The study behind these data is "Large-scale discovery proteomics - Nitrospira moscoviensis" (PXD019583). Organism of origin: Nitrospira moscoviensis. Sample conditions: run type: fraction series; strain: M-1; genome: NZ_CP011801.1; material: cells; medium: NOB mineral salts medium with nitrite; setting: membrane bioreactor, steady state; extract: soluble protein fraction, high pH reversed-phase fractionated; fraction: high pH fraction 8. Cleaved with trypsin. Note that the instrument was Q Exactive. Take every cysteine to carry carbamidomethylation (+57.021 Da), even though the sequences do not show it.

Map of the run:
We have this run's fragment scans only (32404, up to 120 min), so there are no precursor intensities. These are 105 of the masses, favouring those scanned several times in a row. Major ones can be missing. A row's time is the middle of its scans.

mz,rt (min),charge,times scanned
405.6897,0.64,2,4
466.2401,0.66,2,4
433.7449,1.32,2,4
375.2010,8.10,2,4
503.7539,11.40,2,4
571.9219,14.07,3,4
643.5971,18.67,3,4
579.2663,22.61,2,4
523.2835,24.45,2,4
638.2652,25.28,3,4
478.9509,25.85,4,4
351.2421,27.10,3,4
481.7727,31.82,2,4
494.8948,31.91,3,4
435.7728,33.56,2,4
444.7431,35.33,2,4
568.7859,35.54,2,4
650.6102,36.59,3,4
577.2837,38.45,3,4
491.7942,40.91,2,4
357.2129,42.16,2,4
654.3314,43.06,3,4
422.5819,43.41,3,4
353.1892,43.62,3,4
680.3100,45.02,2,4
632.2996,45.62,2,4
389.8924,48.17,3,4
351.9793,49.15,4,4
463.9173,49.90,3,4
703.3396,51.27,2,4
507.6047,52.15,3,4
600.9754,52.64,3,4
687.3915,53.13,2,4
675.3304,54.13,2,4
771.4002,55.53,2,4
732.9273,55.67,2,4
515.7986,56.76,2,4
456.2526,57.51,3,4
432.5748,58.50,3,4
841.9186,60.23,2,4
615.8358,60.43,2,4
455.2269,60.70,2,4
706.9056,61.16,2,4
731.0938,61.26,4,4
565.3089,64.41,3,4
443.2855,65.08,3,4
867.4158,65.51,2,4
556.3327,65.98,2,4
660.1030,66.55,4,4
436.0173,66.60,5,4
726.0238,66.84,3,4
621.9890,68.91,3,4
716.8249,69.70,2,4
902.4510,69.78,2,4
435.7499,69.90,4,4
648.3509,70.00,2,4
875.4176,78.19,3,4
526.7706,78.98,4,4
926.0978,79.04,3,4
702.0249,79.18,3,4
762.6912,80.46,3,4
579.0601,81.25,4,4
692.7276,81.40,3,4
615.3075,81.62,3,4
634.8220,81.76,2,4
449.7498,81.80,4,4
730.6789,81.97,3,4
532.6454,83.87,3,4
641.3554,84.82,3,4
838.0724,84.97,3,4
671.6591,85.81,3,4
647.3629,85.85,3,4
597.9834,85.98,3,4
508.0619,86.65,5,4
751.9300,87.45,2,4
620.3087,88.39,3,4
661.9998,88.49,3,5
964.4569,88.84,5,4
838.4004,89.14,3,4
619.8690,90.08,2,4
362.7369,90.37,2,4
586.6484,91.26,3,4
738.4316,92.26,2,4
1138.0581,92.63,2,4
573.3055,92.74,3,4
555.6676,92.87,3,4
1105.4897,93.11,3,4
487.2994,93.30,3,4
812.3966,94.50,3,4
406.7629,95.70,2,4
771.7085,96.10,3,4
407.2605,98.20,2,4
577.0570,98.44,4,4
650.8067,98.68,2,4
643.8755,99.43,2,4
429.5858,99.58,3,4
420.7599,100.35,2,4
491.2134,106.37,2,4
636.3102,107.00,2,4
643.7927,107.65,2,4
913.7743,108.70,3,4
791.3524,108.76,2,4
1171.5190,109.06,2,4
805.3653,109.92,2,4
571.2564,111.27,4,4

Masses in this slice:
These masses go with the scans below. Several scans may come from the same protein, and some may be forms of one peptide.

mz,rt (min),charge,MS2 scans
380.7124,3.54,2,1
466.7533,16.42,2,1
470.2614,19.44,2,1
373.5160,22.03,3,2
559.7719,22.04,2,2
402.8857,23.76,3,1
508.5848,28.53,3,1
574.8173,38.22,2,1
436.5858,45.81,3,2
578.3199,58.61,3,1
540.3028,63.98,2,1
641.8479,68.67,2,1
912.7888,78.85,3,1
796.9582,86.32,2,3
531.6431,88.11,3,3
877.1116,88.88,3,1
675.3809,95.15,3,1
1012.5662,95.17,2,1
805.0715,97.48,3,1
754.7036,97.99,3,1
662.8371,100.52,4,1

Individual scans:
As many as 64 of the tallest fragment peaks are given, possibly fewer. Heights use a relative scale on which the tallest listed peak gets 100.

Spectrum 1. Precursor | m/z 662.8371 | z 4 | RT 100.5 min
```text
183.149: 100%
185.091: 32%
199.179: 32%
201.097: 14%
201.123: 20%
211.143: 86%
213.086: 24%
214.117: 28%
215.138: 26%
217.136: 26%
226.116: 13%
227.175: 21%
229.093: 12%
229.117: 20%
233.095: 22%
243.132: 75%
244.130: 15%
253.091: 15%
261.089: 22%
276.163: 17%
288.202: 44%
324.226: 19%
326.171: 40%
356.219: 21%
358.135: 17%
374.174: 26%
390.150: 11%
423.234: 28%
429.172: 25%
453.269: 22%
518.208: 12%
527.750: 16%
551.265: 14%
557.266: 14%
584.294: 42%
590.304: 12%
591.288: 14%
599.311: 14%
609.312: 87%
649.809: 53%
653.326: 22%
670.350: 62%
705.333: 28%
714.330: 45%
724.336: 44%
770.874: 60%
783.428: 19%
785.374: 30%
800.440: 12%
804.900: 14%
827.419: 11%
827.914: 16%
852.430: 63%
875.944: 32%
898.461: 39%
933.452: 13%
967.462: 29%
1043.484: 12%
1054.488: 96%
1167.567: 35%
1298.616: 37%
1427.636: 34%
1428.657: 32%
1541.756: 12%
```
Fragment assignments: {"276.163": "y2+ +TR", "423.234": "y3+ +F", "609.312": "y4+ +W", "724.336": "y5+ +D", "852.430": "y6+ +K", "967.462": "y7+ +D", "1054.488": "y8+ +S", "527.750": "y8++", "1167.567": "y9+ +L", "584.294": "y9++", "1298.616": "y10+ +M", "649.809": "y10++", "1427.636": "y11+ +E", "714.330": "y11++", "770.874": "y12++ +I", "827.419": "y13++ +L", "875.944": "y14++ +P", "933.452": "y15++ +D", "599.311": "b5+", "670.350": "b6+ +A", "783.428": "b7+ +I", "898.461": "b8+ +D", "705.333": "y11-H2O++", "653.326": "b6-NH3+", "183.149": "int. PL-CO", "185.091": "int. DP-CO", "199.179": "int. LI-CO", "201.097": "int. NN-CO", "201.123": "int. LS", "211.143": "int. PL", "213.086": "int. DP", "215.138": "int. IE-CO", "227.175": "int. LI", "229.093": "int. NN", "229.117": "int. ID", "233.095": "int. EM-CO", "243.132": "int. IE", "261.089": "int. EM", "324.226": "int. PLI", "326.171": "int. IDP", "356.219": "int. LIE", "358.135": "int. NNE", "374.174": "int. IEM", "429.172": "int. NNEA", "453.269": "int. PLIE", "827.914": "y13++ isotope"}
Peptide: IKNNEAIDPLIEMLSDKDWFTR (very high)

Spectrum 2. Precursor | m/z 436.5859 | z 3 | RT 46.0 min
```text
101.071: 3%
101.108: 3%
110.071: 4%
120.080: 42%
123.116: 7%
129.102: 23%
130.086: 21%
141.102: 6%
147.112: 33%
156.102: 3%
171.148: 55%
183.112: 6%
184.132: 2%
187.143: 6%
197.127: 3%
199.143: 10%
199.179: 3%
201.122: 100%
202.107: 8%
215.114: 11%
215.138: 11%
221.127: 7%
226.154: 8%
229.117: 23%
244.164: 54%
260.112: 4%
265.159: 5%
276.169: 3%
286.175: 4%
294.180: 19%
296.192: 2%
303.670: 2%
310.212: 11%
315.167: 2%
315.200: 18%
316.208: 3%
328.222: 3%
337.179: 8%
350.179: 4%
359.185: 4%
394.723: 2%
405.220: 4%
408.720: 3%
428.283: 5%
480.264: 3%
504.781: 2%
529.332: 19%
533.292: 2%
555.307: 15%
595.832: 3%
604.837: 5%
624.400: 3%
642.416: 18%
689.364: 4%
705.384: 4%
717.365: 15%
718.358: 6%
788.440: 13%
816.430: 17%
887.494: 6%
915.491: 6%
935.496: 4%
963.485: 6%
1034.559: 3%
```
Fragment assignments: {"147.112": "y1+ +K", "294.180": "y2+ +F", "197.127": "y3++ +V", "705.384": "y6+ +PSQ", "504.781": "y8++ +FR", "555.307": "y9++ +T", "604.837": "y10++ +V", "199.143": "b2+ +VV", "915.491": "b8+", "129.102": "y1-H2O+", "130.086": "y1-NH3+", "276.169": "y2-H2O+", "595.832": "y10-H2O++", "171.148": "a2+", "315.167": "int. SQV", "405.220": "int. TFR", "101.071": "Imm-Q", "101.108": "Imm-K", "120.080": "Imm-F"}
Peptide: VVTFRPSQVFK (very high)
Probably co-isolated: DLITIAPK (2+, m/z 435.77): b2+ 229.117, y2+ 244.164, y3+ 315.200, y4+ 428.283, y5+ 529.332, y6+ 642.416

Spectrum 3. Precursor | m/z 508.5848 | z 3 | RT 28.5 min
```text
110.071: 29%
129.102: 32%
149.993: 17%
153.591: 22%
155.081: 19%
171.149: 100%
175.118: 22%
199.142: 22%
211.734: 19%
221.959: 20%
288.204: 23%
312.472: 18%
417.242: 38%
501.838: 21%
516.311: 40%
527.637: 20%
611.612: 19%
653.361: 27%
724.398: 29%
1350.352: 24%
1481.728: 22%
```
Fragment assignments: {"175.118": "y1+ +R", "288.204": "y2+ +L", "417.242": "y3+ +E", "516.311": "y4+ +V", "653.361": "y5+ +H", "724.398": "y6+ +A", "199.142": "b2+ +VV", "171.149": "a2+", "110.071": "Imm-H"}
Peptide: VVEADNGDAHVELR (very high)

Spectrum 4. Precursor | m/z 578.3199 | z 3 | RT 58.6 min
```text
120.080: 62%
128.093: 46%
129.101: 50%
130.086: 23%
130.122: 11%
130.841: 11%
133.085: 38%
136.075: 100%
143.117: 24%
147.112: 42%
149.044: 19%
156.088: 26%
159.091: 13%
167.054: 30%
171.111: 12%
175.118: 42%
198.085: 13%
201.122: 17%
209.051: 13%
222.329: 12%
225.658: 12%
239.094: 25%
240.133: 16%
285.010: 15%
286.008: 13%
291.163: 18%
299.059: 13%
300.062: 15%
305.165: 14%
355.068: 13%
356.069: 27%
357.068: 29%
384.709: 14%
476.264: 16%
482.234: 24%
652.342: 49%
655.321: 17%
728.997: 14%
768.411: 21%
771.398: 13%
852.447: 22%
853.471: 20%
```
Fragment assignments: {"175.118": "y1+ +R", "482.234": "y4+ +GSY", "652.342": "y6+ +GI", "852.447": "y8+ +SI", "655.321": "b5+", "768.411": "b6+ +L", "384.709": "b6++", "771.398": "b14-NH3++", "136.075": "Imm-Y"}
Peptide: RPHTYLLSIGIGSYR (high)

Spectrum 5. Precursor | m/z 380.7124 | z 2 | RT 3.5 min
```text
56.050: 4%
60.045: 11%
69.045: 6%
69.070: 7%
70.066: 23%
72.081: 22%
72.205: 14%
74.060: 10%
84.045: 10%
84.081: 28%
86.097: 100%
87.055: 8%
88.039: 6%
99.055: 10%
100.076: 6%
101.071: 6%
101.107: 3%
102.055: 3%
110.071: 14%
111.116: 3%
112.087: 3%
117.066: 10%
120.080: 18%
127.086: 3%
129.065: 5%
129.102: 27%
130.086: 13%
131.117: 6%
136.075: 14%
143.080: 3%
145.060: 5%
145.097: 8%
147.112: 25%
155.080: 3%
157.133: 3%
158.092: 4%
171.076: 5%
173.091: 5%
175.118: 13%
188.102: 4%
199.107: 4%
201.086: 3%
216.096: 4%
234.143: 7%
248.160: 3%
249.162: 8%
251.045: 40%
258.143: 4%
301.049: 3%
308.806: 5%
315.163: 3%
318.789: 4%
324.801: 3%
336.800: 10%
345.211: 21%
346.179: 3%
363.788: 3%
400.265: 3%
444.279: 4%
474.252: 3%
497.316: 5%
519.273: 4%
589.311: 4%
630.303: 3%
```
Fragment assignments: {"147.112": "y1+ +K", "248.160": "y2+ +T", "345.211": "y3+ +P", "444.279": "y4+ +V", "216.096": "b2+ +NT", "129.102": "y1-H2O+", "130.086": "y1-NH3+", "87.055": "a1+", "188.102": "a2+", "70.066": "Imm-P", "72.081": "Imm-V", "74.060": "Imm-T", "84.081": "Imm-K-NH3", "101.107": "Imm-K"}
Peptide: NTTVPTK (very high)

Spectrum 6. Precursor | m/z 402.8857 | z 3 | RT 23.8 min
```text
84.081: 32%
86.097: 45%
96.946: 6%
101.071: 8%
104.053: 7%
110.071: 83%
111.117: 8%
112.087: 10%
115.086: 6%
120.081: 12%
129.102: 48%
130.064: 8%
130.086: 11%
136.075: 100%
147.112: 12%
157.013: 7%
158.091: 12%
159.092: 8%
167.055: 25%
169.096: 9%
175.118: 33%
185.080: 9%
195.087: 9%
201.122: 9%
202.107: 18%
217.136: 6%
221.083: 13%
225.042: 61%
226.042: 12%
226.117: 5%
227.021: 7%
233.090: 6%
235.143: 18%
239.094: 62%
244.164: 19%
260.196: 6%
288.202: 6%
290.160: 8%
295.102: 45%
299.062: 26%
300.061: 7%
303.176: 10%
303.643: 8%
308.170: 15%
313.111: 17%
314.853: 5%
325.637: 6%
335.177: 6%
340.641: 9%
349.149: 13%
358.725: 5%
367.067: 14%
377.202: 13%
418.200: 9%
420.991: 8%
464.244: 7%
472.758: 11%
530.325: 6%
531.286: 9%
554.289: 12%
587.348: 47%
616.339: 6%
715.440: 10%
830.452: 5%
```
Fragment assignments: {"175.118": "y1+ +R", "288.202": "y2+ +L", "530.325": "y4+ +EL", "587.348": "y5+ +G", "715.440": "y6+ +K", "472.758": "y8++ +ND", "554.289": "y9++ +Y", "158.091": "y1-NH3+", "464.244": "y8-NH3++", "235.143": "a2+", "84.081": "Imm-K-NH3", "86.097": "Imm-L/I", "112.087": "Imm-R-NH3", "136.075": "Imm-Y"}
Peptide: VYNDKGELLR (very high)
Probably co-isolated: HGIPMHLDGAR (3+, m/z 401.87): b2+ 195.087, y3+ 303.176, b3+ 308.170, y4+ 418.200, y5+ 531.286

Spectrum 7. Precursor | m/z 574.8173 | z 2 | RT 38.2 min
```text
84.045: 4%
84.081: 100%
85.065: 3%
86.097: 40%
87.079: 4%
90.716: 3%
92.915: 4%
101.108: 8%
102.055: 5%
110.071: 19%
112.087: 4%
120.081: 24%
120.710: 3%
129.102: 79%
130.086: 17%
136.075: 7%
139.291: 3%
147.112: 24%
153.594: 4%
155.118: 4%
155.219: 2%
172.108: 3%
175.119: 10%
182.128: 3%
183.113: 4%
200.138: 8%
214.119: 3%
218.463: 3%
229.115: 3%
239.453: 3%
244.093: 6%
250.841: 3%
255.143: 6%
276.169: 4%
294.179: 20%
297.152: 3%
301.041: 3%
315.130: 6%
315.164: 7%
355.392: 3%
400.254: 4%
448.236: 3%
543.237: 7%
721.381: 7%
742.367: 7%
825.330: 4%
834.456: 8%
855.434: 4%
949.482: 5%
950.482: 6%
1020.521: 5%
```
Fragment assignments: {"147.112": "y1+ +K", "294.179": "y2+ +F", "721.381": "y6+", "834.456": "y7+ +I", "949.482": "y8+ +D", "1020.521": "y9+ +A", "200.138": "b2+ +KA", "315.164": "b3+ +D", "742.367": "b7+", "855.434": "b8+ +I", "129.102": "y1-H2O+", "130.086": "y1-NH3+", "276.169": "y2-H2O+", "182.128": "b2-H2O+", "183.113": "b2-NH3+", "297.152": "b3-H2O+", "101.108": "a1+", "315.130": "int. ANE", "84.045": "Imm-E-H2O", "84.081": "Imm-K-NH3", "86.097": "Imm-L/I", "102.055": "Imm-E", "120.081": "Imm-F"}
Peptide: KADIANEIFK (very high)

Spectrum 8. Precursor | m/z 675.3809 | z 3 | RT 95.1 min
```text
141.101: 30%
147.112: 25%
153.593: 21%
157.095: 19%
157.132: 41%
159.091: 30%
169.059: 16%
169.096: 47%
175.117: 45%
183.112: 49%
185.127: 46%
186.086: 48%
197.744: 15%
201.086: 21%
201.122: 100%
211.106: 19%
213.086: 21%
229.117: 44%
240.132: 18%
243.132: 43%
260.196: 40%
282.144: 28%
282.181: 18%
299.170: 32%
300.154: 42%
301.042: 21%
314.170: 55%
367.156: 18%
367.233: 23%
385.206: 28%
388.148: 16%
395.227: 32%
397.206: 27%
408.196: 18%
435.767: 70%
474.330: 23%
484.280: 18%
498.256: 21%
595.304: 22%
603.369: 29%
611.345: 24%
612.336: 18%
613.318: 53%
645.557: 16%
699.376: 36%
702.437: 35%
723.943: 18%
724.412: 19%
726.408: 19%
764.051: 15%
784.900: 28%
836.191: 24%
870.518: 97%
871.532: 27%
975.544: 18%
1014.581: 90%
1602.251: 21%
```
Fragment assignments: {"147.112": "y1+ +K", "260.196": "y2+ +L", "474.330": "y4+ +TL", "603.369": "y5+ +E", "702.437": "y6+ +V", "435.767": "y8++ +PA", "1014.581": "y10+ +GS", "229.117": "b2+ +EV", "300.154": "b3+ +A", "613.318": "b6+ +IEA", "726.408": "b7+ +L", "211.106": "b2-H2O+", "282.144": "b3-H2O+", "395.227": "b4-H2O+", "595.304": "b6-H2O+", "201.122": "a2+", "141.101": "int. PA-CO", "157.095": "int. VG", "157.132": "int. AI-CO", "169.096": "int. PA", "185.127": "int. AI", "186.086": "int. GQ", "201.086": "int. EA", "243.132": "int. IE", "299.170": "int. LGQ", "314.170": "int. AIE", "385.206": "int. AIEA", "397.206": "int. PAVE", "498.256": "int. PAVET"}
Peptide: EVAIEALGQVGSPAVETLLK (very high)

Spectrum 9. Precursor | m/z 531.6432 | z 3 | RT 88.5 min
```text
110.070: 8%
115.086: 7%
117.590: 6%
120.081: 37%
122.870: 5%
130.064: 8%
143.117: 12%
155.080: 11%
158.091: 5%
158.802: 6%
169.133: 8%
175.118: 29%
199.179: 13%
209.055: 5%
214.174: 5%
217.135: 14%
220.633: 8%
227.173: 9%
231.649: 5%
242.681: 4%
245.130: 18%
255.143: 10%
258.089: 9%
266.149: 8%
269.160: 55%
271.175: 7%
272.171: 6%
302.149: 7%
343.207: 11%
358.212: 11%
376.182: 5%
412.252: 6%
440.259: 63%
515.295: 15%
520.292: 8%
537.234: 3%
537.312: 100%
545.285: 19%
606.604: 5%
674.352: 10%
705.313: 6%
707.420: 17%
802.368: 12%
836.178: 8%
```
Fragment assignments: {"175.118": "y1+ +R", "272.171": "y2+ +P", "343.207": "y3+ +A", "440.259": "y4+ +P", "220.633": "y4++", "537.312": "y5+ +P", "269.160": "y5++", "707.420": "y7+ +GI", "227.173": "b2+ +LL", "412.252": "b4+ +GQ", "674.352": "b6+ +FD", "158.091": "y1-NH3+", "255.143": "y2-NH3+", "199.179": "a2+", "266.149": "int. PPA", "376.182": "int. FDL", "120.081": "Imm-F"}
Peptide: LLGQFDLVGIPPAPR (very high)
Probably co-isolated: IMLMPGFPCPLCR (3+, m/z 531.26): b2+ 245.130, b3+ 358.212, y4+ 545.285, y5+ 705.313, y6+ 802.368

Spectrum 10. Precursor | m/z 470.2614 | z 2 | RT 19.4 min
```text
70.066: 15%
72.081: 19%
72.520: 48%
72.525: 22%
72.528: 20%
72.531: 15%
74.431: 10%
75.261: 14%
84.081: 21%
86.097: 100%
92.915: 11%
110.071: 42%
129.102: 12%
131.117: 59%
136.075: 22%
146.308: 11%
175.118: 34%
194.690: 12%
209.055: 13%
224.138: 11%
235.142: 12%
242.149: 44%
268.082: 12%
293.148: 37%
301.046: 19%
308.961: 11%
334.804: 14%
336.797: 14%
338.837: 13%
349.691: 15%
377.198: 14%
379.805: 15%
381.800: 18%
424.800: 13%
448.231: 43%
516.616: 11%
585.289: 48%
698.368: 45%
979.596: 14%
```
Fragment assignments: {"175.118": "y1+ +R", "377.198": "y3+ +MA", "448.231": "y4+ +A", "585.289": "y5+ +H", "293.148": "y5++", "698.368": "y6+ +L", "349.691": "y6++", "242.149": "b2+ +LQ", "224.138": "b2-H2O+", "86.097": "Imm-L/I", "110.071": "Imm-H"}
Peptide: LQLHAMAR (very high)

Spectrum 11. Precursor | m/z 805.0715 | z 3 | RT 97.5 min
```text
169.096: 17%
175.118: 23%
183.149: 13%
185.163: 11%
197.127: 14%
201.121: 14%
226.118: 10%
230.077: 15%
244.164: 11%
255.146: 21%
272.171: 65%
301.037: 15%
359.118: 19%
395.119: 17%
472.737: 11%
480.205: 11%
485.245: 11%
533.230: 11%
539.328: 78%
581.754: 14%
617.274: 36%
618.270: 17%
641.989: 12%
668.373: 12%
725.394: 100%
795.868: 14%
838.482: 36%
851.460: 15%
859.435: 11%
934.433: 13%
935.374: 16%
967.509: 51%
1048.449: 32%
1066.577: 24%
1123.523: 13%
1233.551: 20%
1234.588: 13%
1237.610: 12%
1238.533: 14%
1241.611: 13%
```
Fragment assignments: {"175.118": "y1+ +R", "272.171": "y2+ +P", "539.328": "y5+ +PAV", "668.373": "y6+ +E", "725.394": "y7+ +G", "838.482": "y8+ +L", "967.509": "y9+ +E", "1066.577": "y10+ +V", "230.077": "b2+ +ND", "359.118": "b3+ +E", "935.374": "b8+", "1048.449": "b9+ +I", "581.754": "b10++ +N", "1233.551": "b11+ +A", "617.274": "b11++", "255.146": "y2-NH3+", "169.096": "int. PA", "197.127": "int. VP"}
Peptide: NDEFKDDAINALVELGEPAVPR with an M+1 precursor (very high)

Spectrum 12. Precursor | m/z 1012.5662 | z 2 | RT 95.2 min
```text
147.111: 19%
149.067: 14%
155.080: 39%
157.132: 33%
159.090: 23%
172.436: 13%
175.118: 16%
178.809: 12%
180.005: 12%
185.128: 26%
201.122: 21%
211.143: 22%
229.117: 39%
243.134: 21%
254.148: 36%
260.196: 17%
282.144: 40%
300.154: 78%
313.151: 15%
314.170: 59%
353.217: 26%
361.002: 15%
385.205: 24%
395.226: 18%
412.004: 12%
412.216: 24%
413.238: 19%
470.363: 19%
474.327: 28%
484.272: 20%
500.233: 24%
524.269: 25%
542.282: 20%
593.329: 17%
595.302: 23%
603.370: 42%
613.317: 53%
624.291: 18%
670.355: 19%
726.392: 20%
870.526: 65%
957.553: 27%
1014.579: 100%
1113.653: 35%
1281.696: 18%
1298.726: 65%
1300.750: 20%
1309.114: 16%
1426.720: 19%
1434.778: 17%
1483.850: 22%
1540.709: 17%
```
Same neutral mass as scan 8, in a different charge state and at about the same time. Recurring here: scan 8's b3+, b6+, b7+, y1+, y2+, y4+, y5+ and y10+.
Fragment assignments: {"147.111": "y1+ +K", "260.196": "y2+ +L", "474.327": "y4+ +TL", "603.370": "y5+ +E", "870.526": "y8+ +PAV", "957.553": "y9+ +S", "1014.579": "y10+ +G", "1113.653": "y11+ +V", "1298.726": "y13+ +GQ", "229.117": "b2+ +EV", "300.154": "b3+ +A", "413.238": "b4+ +I", "542.282": "b5+ +E", "613.317": "b6+ +A", "726.392": "b7+ +L", "1281.696": "y13-NH3+", "282.144": "b3-H2O+", "395.226": "b4-H2O+", "524.269": "b5-H2O+", "595.302": "b6-H2O+", "201.122": "a2+", "157.132": "int. AI-CO", "185.128": "int. AI", "243.134": "int. IE", "313.151": "int. GSPA", "314.170": "int. AIE", "385.205": "int. AIEA"}
Peptide: EVAIEALGQVGSPAVETLLK (very high)

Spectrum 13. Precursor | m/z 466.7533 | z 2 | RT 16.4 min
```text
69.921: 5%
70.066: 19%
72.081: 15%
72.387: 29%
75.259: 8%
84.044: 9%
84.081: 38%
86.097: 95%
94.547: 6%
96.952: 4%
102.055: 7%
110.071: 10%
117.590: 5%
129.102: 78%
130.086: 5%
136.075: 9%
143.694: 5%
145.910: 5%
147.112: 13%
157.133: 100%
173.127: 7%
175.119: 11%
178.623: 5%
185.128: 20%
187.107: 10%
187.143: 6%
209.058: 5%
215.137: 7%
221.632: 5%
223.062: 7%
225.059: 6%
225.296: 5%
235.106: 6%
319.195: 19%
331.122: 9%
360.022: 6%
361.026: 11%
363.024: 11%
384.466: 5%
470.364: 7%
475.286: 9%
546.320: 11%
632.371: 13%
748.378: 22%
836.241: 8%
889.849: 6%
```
Fragment assignments: {"147.112": "y1+ +K", "319.195": "y3+ +TA", "475.286": "y5+ +GV", "546.320": "y6+ +A", "748.378": "y8+ +SD", "185.128": "b2+ +AL", "129.102": "y1-H2O+", "130.086": "y1-NH3+", "157.133": "a2+", "331.122": "int. SDAG", "72.081": "Imm-V", "84.081": "Imm-K-NH3", "86.097": "Imm-L/I"}
Peptide: ALSDAGVTAK (very high)

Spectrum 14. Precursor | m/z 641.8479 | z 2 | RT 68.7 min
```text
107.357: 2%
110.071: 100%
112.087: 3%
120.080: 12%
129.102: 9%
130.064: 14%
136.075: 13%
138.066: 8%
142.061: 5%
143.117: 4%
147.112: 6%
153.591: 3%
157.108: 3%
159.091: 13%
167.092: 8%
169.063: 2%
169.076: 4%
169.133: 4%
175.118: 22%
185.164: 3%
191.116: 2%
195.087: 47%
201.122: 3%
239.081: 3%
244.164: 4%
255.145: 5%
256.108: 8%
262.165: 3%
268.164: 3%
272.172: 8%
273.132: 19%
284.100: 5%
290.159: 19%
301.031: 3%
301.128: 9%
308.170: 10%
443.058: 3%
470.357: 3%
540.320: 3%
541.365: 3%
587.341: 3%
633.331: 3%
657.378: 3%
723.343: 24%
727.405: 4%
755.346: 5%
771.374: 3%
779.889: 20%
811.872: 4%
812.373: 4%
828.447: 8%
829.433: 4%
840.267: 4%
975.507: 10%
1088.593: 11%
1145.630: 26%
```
Fragment assignments: {"175.118": "y1+ +R", "727.405": "y5+", "1145.630": "y9+", "195.087": "b2+ +HG", "308.170": "b3+ +L", "157.108": "y1-H2O+", "290.159": "b3-H2O+", "167.092": "a2+", "633.331": "p-NH3++", "110.071": "Imm-H", "112.087": "Imm-R-NH3", "120.080": "Imm-F", "136.075": "Imm-Y"}
Peptide: HGLFTYYLLR (very high)

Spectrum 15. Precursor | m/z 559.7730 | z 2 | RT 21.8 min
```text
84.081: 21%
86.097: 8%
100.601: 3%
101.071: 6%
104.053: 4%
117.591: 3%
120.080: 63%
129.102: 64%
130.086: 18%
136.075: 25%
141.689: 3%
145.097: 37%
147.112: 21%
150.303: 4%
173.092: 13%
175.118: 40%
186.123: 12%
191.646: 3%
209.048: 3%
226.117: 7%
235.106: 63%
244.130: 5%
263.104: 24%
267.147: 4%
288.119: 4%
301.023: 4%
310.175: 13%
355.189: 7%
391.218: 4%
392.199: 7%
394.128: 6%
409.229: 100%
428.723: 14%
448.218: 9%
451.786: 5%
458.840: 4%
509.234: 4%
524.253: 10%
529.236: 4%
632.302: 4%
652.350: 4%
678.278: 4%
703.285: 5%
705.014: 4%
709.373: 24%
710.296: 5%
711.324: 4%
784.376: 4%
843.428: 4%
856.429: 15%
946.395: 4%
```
Fragment assignments: {"175.118": "y1+ +R", "409.229": "y3+ +PH", "524.253": "y4+ +D", "652.350": "y5+ +K", "709.373": "y6+ +G", "355.189": "y6++", "428.723": "y7++ +F", "263.104": "b2+ +DF", "391.218": "y3-H2O+", "392.199": "y3-NH3+", "235.106": "a2+", "186.123": "int. GK", "244.130": "int. KD", "448.218": "int. FGKD", "84.081": "Imm-K-NH3", "120.080": "Imm-F"}
Peptide: DFFGKDPHR (very high)

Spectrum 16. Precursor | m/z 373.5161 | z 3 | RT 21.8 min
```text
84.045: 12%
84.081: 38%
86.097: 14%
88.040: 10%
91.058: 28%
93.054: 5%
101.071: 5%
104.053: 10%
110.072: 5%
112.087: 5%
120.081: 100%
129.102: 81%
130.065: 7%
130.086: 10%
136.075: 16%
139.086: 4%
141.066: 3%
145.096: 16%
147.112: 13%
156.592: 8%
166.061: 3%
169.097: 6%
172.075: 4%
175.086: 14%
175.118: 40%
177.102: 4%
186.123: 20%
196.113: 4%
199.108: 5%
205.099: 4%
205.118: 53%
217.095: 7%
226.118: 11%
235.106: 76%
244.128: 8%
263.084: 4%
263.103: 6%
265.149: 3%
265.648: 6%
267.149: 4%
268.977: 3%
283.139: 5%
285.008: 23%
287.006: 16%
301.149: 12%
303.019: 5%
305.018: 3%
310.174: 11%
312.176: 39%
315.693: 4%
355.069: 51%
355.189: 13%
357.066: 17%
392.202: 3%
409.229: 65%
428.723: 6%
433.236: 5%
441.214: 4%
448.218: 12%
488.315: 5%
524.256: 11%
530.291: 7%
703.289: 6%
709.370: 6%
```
Same neutral mass as scan 15, in a different charge state and at about the same time. Recurring here: that scan's b2+, y1+, y3+, y4+, y6+, y6++ and y7++.
Fragment assignments: {"175.118": "y1+ +R", "312.176": "y2+ +H", "156.592": "y2++", "409.229": "y3+ +P", "205.118": "y3++", "524.256": "y4+ +D", "709.370": "y6+ +GK", "355.189": "y6++", "428.723": "y7++ +F", "263.103": "b2+ +DF", "392.202": "y3-NH3+", "88.040": "a1+", "235.106": "a2+", "186.123": "int. GK", "244.128": "int. KD", "301.149": "int. GKD", "448.218": "int. FGKD", "84.081": "Imm-K-NH3", "110.072": "Imm-H", "112.087": "Imm-R-NH3", "120.081": "Imm-F"}
Peptide: DFFGKDPHR (very high)

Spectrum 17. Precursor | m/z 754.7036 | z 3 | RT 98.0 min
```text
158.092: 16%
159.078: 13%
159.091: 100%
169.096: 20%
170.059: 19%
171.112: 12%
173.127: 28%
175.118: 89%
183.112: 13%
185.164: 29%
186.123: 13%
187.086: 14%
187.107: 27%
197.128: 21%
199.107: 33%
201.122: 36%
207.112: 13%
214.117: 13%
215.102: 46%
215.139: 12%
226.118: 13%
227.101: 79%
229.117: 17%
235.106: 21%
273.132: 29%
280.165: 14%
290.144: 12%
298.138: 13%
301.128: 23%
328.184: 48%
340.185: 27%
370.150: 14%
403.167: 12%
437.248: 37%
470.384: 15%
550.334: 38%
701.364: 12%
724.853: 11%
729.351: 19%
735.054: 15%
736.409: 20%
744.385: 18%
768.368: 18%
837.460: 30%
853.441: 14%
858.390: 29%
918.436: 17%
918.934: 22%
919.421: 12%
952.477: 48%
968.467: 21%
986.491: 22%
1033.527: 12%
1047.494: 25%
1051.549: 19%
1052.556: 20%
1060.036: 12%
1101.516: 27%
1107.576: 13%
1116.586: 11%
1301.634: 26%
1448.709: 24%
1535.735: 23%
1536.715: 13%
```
Fragment assignments: {"175.118": "y1+ +R", "290.144": "y2+ +D", "729.351": "y5+ +YLY", "858.390": "y6+ +E", "986.491": "y7+ +K", "1101.516": "y8+ +D", "1301.634": "y10+ +SI", "1448.709": "y11+ +F", "724.853": "y11++", "1535.735": "y12+ +S", "768.368": "y12++", "918.436": "y14++ +NW", "215.102": "b2+ +VD", "328.184": "b3+ +L", "158.092": "y1-NH3+", "968.467": "y7-H2O+", "187.107": "a2+", "159.091": "Imm-W", "918.934": "y14++ isotope"}
Peptide: VDLVNWSFSIDKEYLYDR (very high)
Probably co-isolated: GTNDKESPM[Oxidation]PAIHKPPISLSLPELAAVDTWLYVR (5+, m/z 753.20): y3+ 437.248, y4+ 550.334, y5+ 736.409, y6+ 837.460, y8+ 1051.549

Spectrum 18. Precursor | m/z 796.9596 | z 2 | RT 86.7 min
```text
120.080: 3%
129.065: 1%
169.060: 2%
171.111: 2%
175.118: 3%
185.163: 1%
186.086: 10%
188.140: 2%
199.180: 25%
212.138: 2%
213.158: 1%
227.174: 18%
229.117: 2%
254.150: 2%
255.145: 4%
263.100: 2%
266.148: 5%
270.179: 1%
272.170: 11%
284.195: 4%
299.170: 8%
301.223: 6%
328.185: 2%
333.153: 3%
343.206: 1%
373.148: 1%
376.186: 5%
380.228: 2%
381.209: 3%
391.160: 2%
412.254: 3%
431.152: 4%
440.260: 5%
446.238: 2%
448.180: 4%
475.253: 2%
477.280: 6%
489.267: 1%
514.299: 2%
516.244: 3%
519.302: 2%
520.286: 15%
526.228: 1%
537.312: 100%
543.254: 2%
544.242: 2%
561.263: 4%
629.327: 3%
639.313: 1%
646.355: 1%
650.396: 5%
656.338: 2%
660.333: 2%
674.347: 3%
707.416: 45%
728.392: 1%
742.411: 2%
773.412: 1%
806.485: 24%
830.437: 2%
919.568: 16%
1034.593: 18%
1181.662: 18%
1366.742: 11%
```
The same neutral mass as scan 9, in a different charge state, but 2 min earlier. The peaks in common include scan 9's b4+, b6+, y1+, y2+, y3+, y4+, y5+ and y7+.
Fragment assignments: {"175.118": "y1+ +R", "272.170": "y2+ +P", "343.206": "y3+ +A", "440.260": "y4+ +P", "537.312": "y5+ +P", "650.396": "y6+ +I", "707.416": "y7+ +G", "806.485": "y8+ +V", "919.568": "y9+ +L", "1034.593": "y10+ +D", "1181.662": "y11+ +F", "1366.742": "y13+ +GQ", "227.174": "b2+ +LL", "284.195": "b3+ +G", "412.254": "b4+ +Q", "674.347": "b6+ +FD", "255.145": "y2-NH3+", "520.286": "y5-NH3+", "646.355": "y12-H2O++", "656.338": "b6-H2O+", "199.180": "a2+", "171.111": "int. LG", "185.163": "int. LV-CO", "186.086": "int. GQ", "213.158": "int. LV", "229.117": "int. DL", "263.100": "int. FD", "266.148": "int. PPA", "270.179": "int. LVG", "299.170": "int. LGQ", "328.185": "int. DLV", "333.153": "int. GQF", "376.186": "int. FDL", "391.160": "int. QFD", "446.238": "int. LGQF", "448.180": "int. GQFD", "475.253": "int. FDLV", "120.080": "Imm-F"}
Peptide: LLGQFDLVGIPPAPR (very high)

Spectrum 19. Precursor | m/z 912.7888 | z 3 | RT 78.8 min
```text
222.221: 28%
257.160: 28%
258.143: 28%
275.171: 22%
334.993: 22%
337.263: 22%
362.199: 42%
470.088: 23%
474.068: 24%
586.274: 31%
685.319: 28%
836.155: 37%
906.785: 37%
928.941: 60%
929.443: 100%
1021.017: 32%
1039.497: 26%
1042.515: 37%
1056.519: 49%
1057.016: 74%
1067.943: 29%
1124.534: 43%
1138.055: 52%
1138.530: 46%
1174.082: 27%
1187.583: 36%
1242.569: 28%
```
Fragment assignments: {"275.171": "y2+ +QK", "362.199": "y3+ +S", "685.319": "b7+", "1056.519": "b10+ +TNR", "586.274": "b11++ +D", "928.941": "b18++", "1138.055": "b22++", "1187.583": "b23++ +V", "257.160": "y2-H2O+", "258.143": "y2-NH3+", "1039.497": "b10-NH3+", "906.785": "p-NH3+++", "929.443": "b18++ isotope"}
Peptide: GLRGDADTNRDGEVTLGELAAYVSQK with an M+1 precursor (high)

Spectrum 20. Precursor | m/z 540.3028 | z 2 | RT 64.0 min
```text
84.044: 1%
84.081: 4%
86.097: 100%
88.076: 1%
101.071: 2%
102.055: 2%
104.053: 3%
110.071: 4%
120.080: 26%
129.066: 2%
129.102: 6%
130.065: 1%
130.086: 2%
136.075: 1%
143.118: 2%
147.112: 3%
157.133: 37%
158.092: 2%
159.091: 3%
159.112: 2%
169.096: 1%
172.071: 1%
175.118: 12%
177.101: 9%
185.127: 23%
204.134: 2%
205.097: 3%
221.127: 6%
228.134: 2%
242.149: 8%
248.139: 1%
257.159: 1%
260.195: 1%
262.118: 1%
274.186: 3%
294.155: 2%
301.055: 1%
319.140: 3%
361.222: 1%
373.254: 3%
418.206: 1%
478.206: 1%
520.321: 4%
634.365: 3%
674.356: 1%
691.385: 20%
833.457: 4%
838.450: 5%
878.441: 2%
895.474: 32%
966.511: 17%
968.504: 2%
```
Fragment assignments: {"175.118": "y1+ +R", "274.186": "y2+ +V", "373.254": "y3+ +V", "520.321": "y4+ +F", "634.365": "y5+ +N", "691.385": "y6+ +G", "838.450": "y7+ +F", "895.474": "y8+ +G", "966.511": "y9+ +A", "185.127": "b2+ +IA", "242.149": "b3+ +G", "158.092": "y1-NH3+", "257.159": "y2-NH3+", "674.356": "y6-NH3+", "878.441": "y8-NH3+", "157.133": "a2+", "101.071": "int. AG-CO", "129.066": "int. AG", "172.071": "int. GN", "177.101": "int. GF-CO", "205.097": "int. GF", "262.118": "int. NF", "319.140": "int. FGN", "418.206": "int. GNFV", "86.097": "Imm-L/I", "120.080": "Imm-F"}
Peptide: IAGFGNFVVR (very high)

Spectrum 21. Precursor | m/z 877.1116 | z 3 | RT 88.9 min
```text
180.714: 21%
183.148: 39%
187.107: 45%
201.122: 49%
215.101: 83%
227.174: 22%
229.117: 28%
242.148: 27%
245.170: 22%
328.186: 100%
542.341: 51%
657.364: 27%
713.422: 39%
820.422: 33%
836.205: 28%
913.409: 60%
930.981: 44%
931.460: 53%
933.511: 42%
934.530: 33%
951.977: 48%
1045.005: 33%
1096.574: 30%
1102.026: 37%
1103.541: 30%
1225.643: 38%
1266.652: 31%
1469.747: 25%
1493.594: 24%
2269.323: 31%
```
Relative to scan 17, the neutral mass is about 367.22 Da heavier. Shared peaks include scan 17's b2+ and b3+. Moved by the same mass, divided by the ion's charge: scan 17's y1+ to 542.341 (y5+ here), y2+ to 657.364 (y6+ here), y5+ to 1096.574 (y9+ here), y12++ to 951.977 (y16++ here), y14++ to 1102.026 (y18++ here).
Fragment assignments: {"542.341": "y5+", "657.364": "y6+ +D", "820.422": "y7+ +Y", "933.511": "y8+ +L", "1096.574": "y9+ +Y", "951.977": "y16++", "1045.005": "y17++ +W", "1102.026": "y18++ +N", "215.101": "b2+ +VD", "328.186": "b3+ +L", "201.122": "y2-NH3+", "187.107": "a2+", "229.117": "int. DL"}
Peptide: VDLVNWSFSIDKEYLYDRAPAK (very high)

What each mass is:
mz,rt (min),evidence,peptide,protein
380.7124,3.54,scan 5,NTTVPTK,dnaK
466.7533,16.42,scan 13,ALSDAGVTAK,dnaK
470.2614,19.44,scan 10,LQLHAMAR,Peptidase C14 caspase domain-containing protein (A0A0K2GGK9)
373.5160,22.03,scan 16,DFFGKDPHR,dnaK
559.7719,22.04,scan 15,DFFGKDPHR,dnaK
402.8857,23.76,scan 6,VYNDKGELLR,Peptidase C14 caspase domain-containing protein (A0A0K2GGK9)
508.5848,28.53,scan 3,VVEADNGDAHVELR,dnaK
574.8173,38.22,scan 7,KADIANEIFK,ihfA
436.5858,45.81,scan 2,VVTFRPSQVFK,ihfA
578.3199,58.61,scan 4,RPHTYLLSIGIGSYR,Peptidase C14 caspase domain-containing protein (A0A0K2GGK9)
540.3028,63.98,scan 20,IAGFGNFVVR,ihfA
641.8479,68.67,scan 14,HGLFTYYLLR,Peptidase C14 caspase domain-containing protein (A0A0K2GGK9)
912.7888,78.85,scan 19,GLRGDADTNRDGEVTLGELAAYVSQK with an M+1 precursor,Peptidase C14 caspase domain-containing protein (A0A0K2GGK9)
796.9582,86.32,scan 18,LLGQFDLVGIPPAPR,dnaK
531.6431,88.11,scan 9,LLGQFDLVGIPPAPR,dnaK
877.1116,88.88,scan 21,VDLVNWSFSIDKEYLYDRAPAK,Peptidase C14 caspase domain-containing protein (A0A0K2GGK9)
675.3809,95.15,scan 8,EVAIEALGQVGSPAVETLLK,HEAT repeat domain-containing protein (A0A0K2G9J4)
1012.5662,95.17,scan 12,EVAIEALGQVGSPAVETLLK,HEAT repeat domain-containing protein (A0A0K2G9J4)
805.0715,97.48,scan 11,NDEFKDDAINALVELGEPAVPR with an M+1 precursor,HEAT repeat domain-containing protein (A0A0K2G9J4)
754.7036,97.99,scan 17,VDLVNWSFSIDKEYLYDR,Peptidase C14 caspase domain-containing protein (A0A0K2GGK9)
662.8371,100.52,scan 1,IKNNEAIDPLIEMLSDKDWFTR,HEAT repeat domain-containing protein (A0A0K2G9J4)

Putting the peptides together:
- Scans 1, 8, 11 and 12: 3 peptides of HEAT repeat domain-containing protein (NITMOv2_1179, A0A0K2G9J4). These scans cover residues 104-123, 156-177 and 200-221 of its 274 residues.
- Scans 2, 7 and 20: 3 peptides of Integration host factor subunit alpha (ihfA, A0A0K2GJN3). These scans cover residues 3-12, 44-53 and 76-86 of its 91 residues.
- Scans 3, 5, 9, 13, 15, 16 and 18: 5 peptides of Chaperone protein DnaK (dnaK, A0A0K2GDF1). These scans cover residues 93-106, 318-327, 350-358, 410-416 and 448-462 of its 639 residues.
- Scans 4, 6, 10, 14, 17, 19 and 21: 7 peptides of Peptidase C14 caspase domain-containing protein (NITMOv2_3684, A0A0K2GGK9). These scans cover residues 114-153, 375-389 and 551-586 of its 630 residues.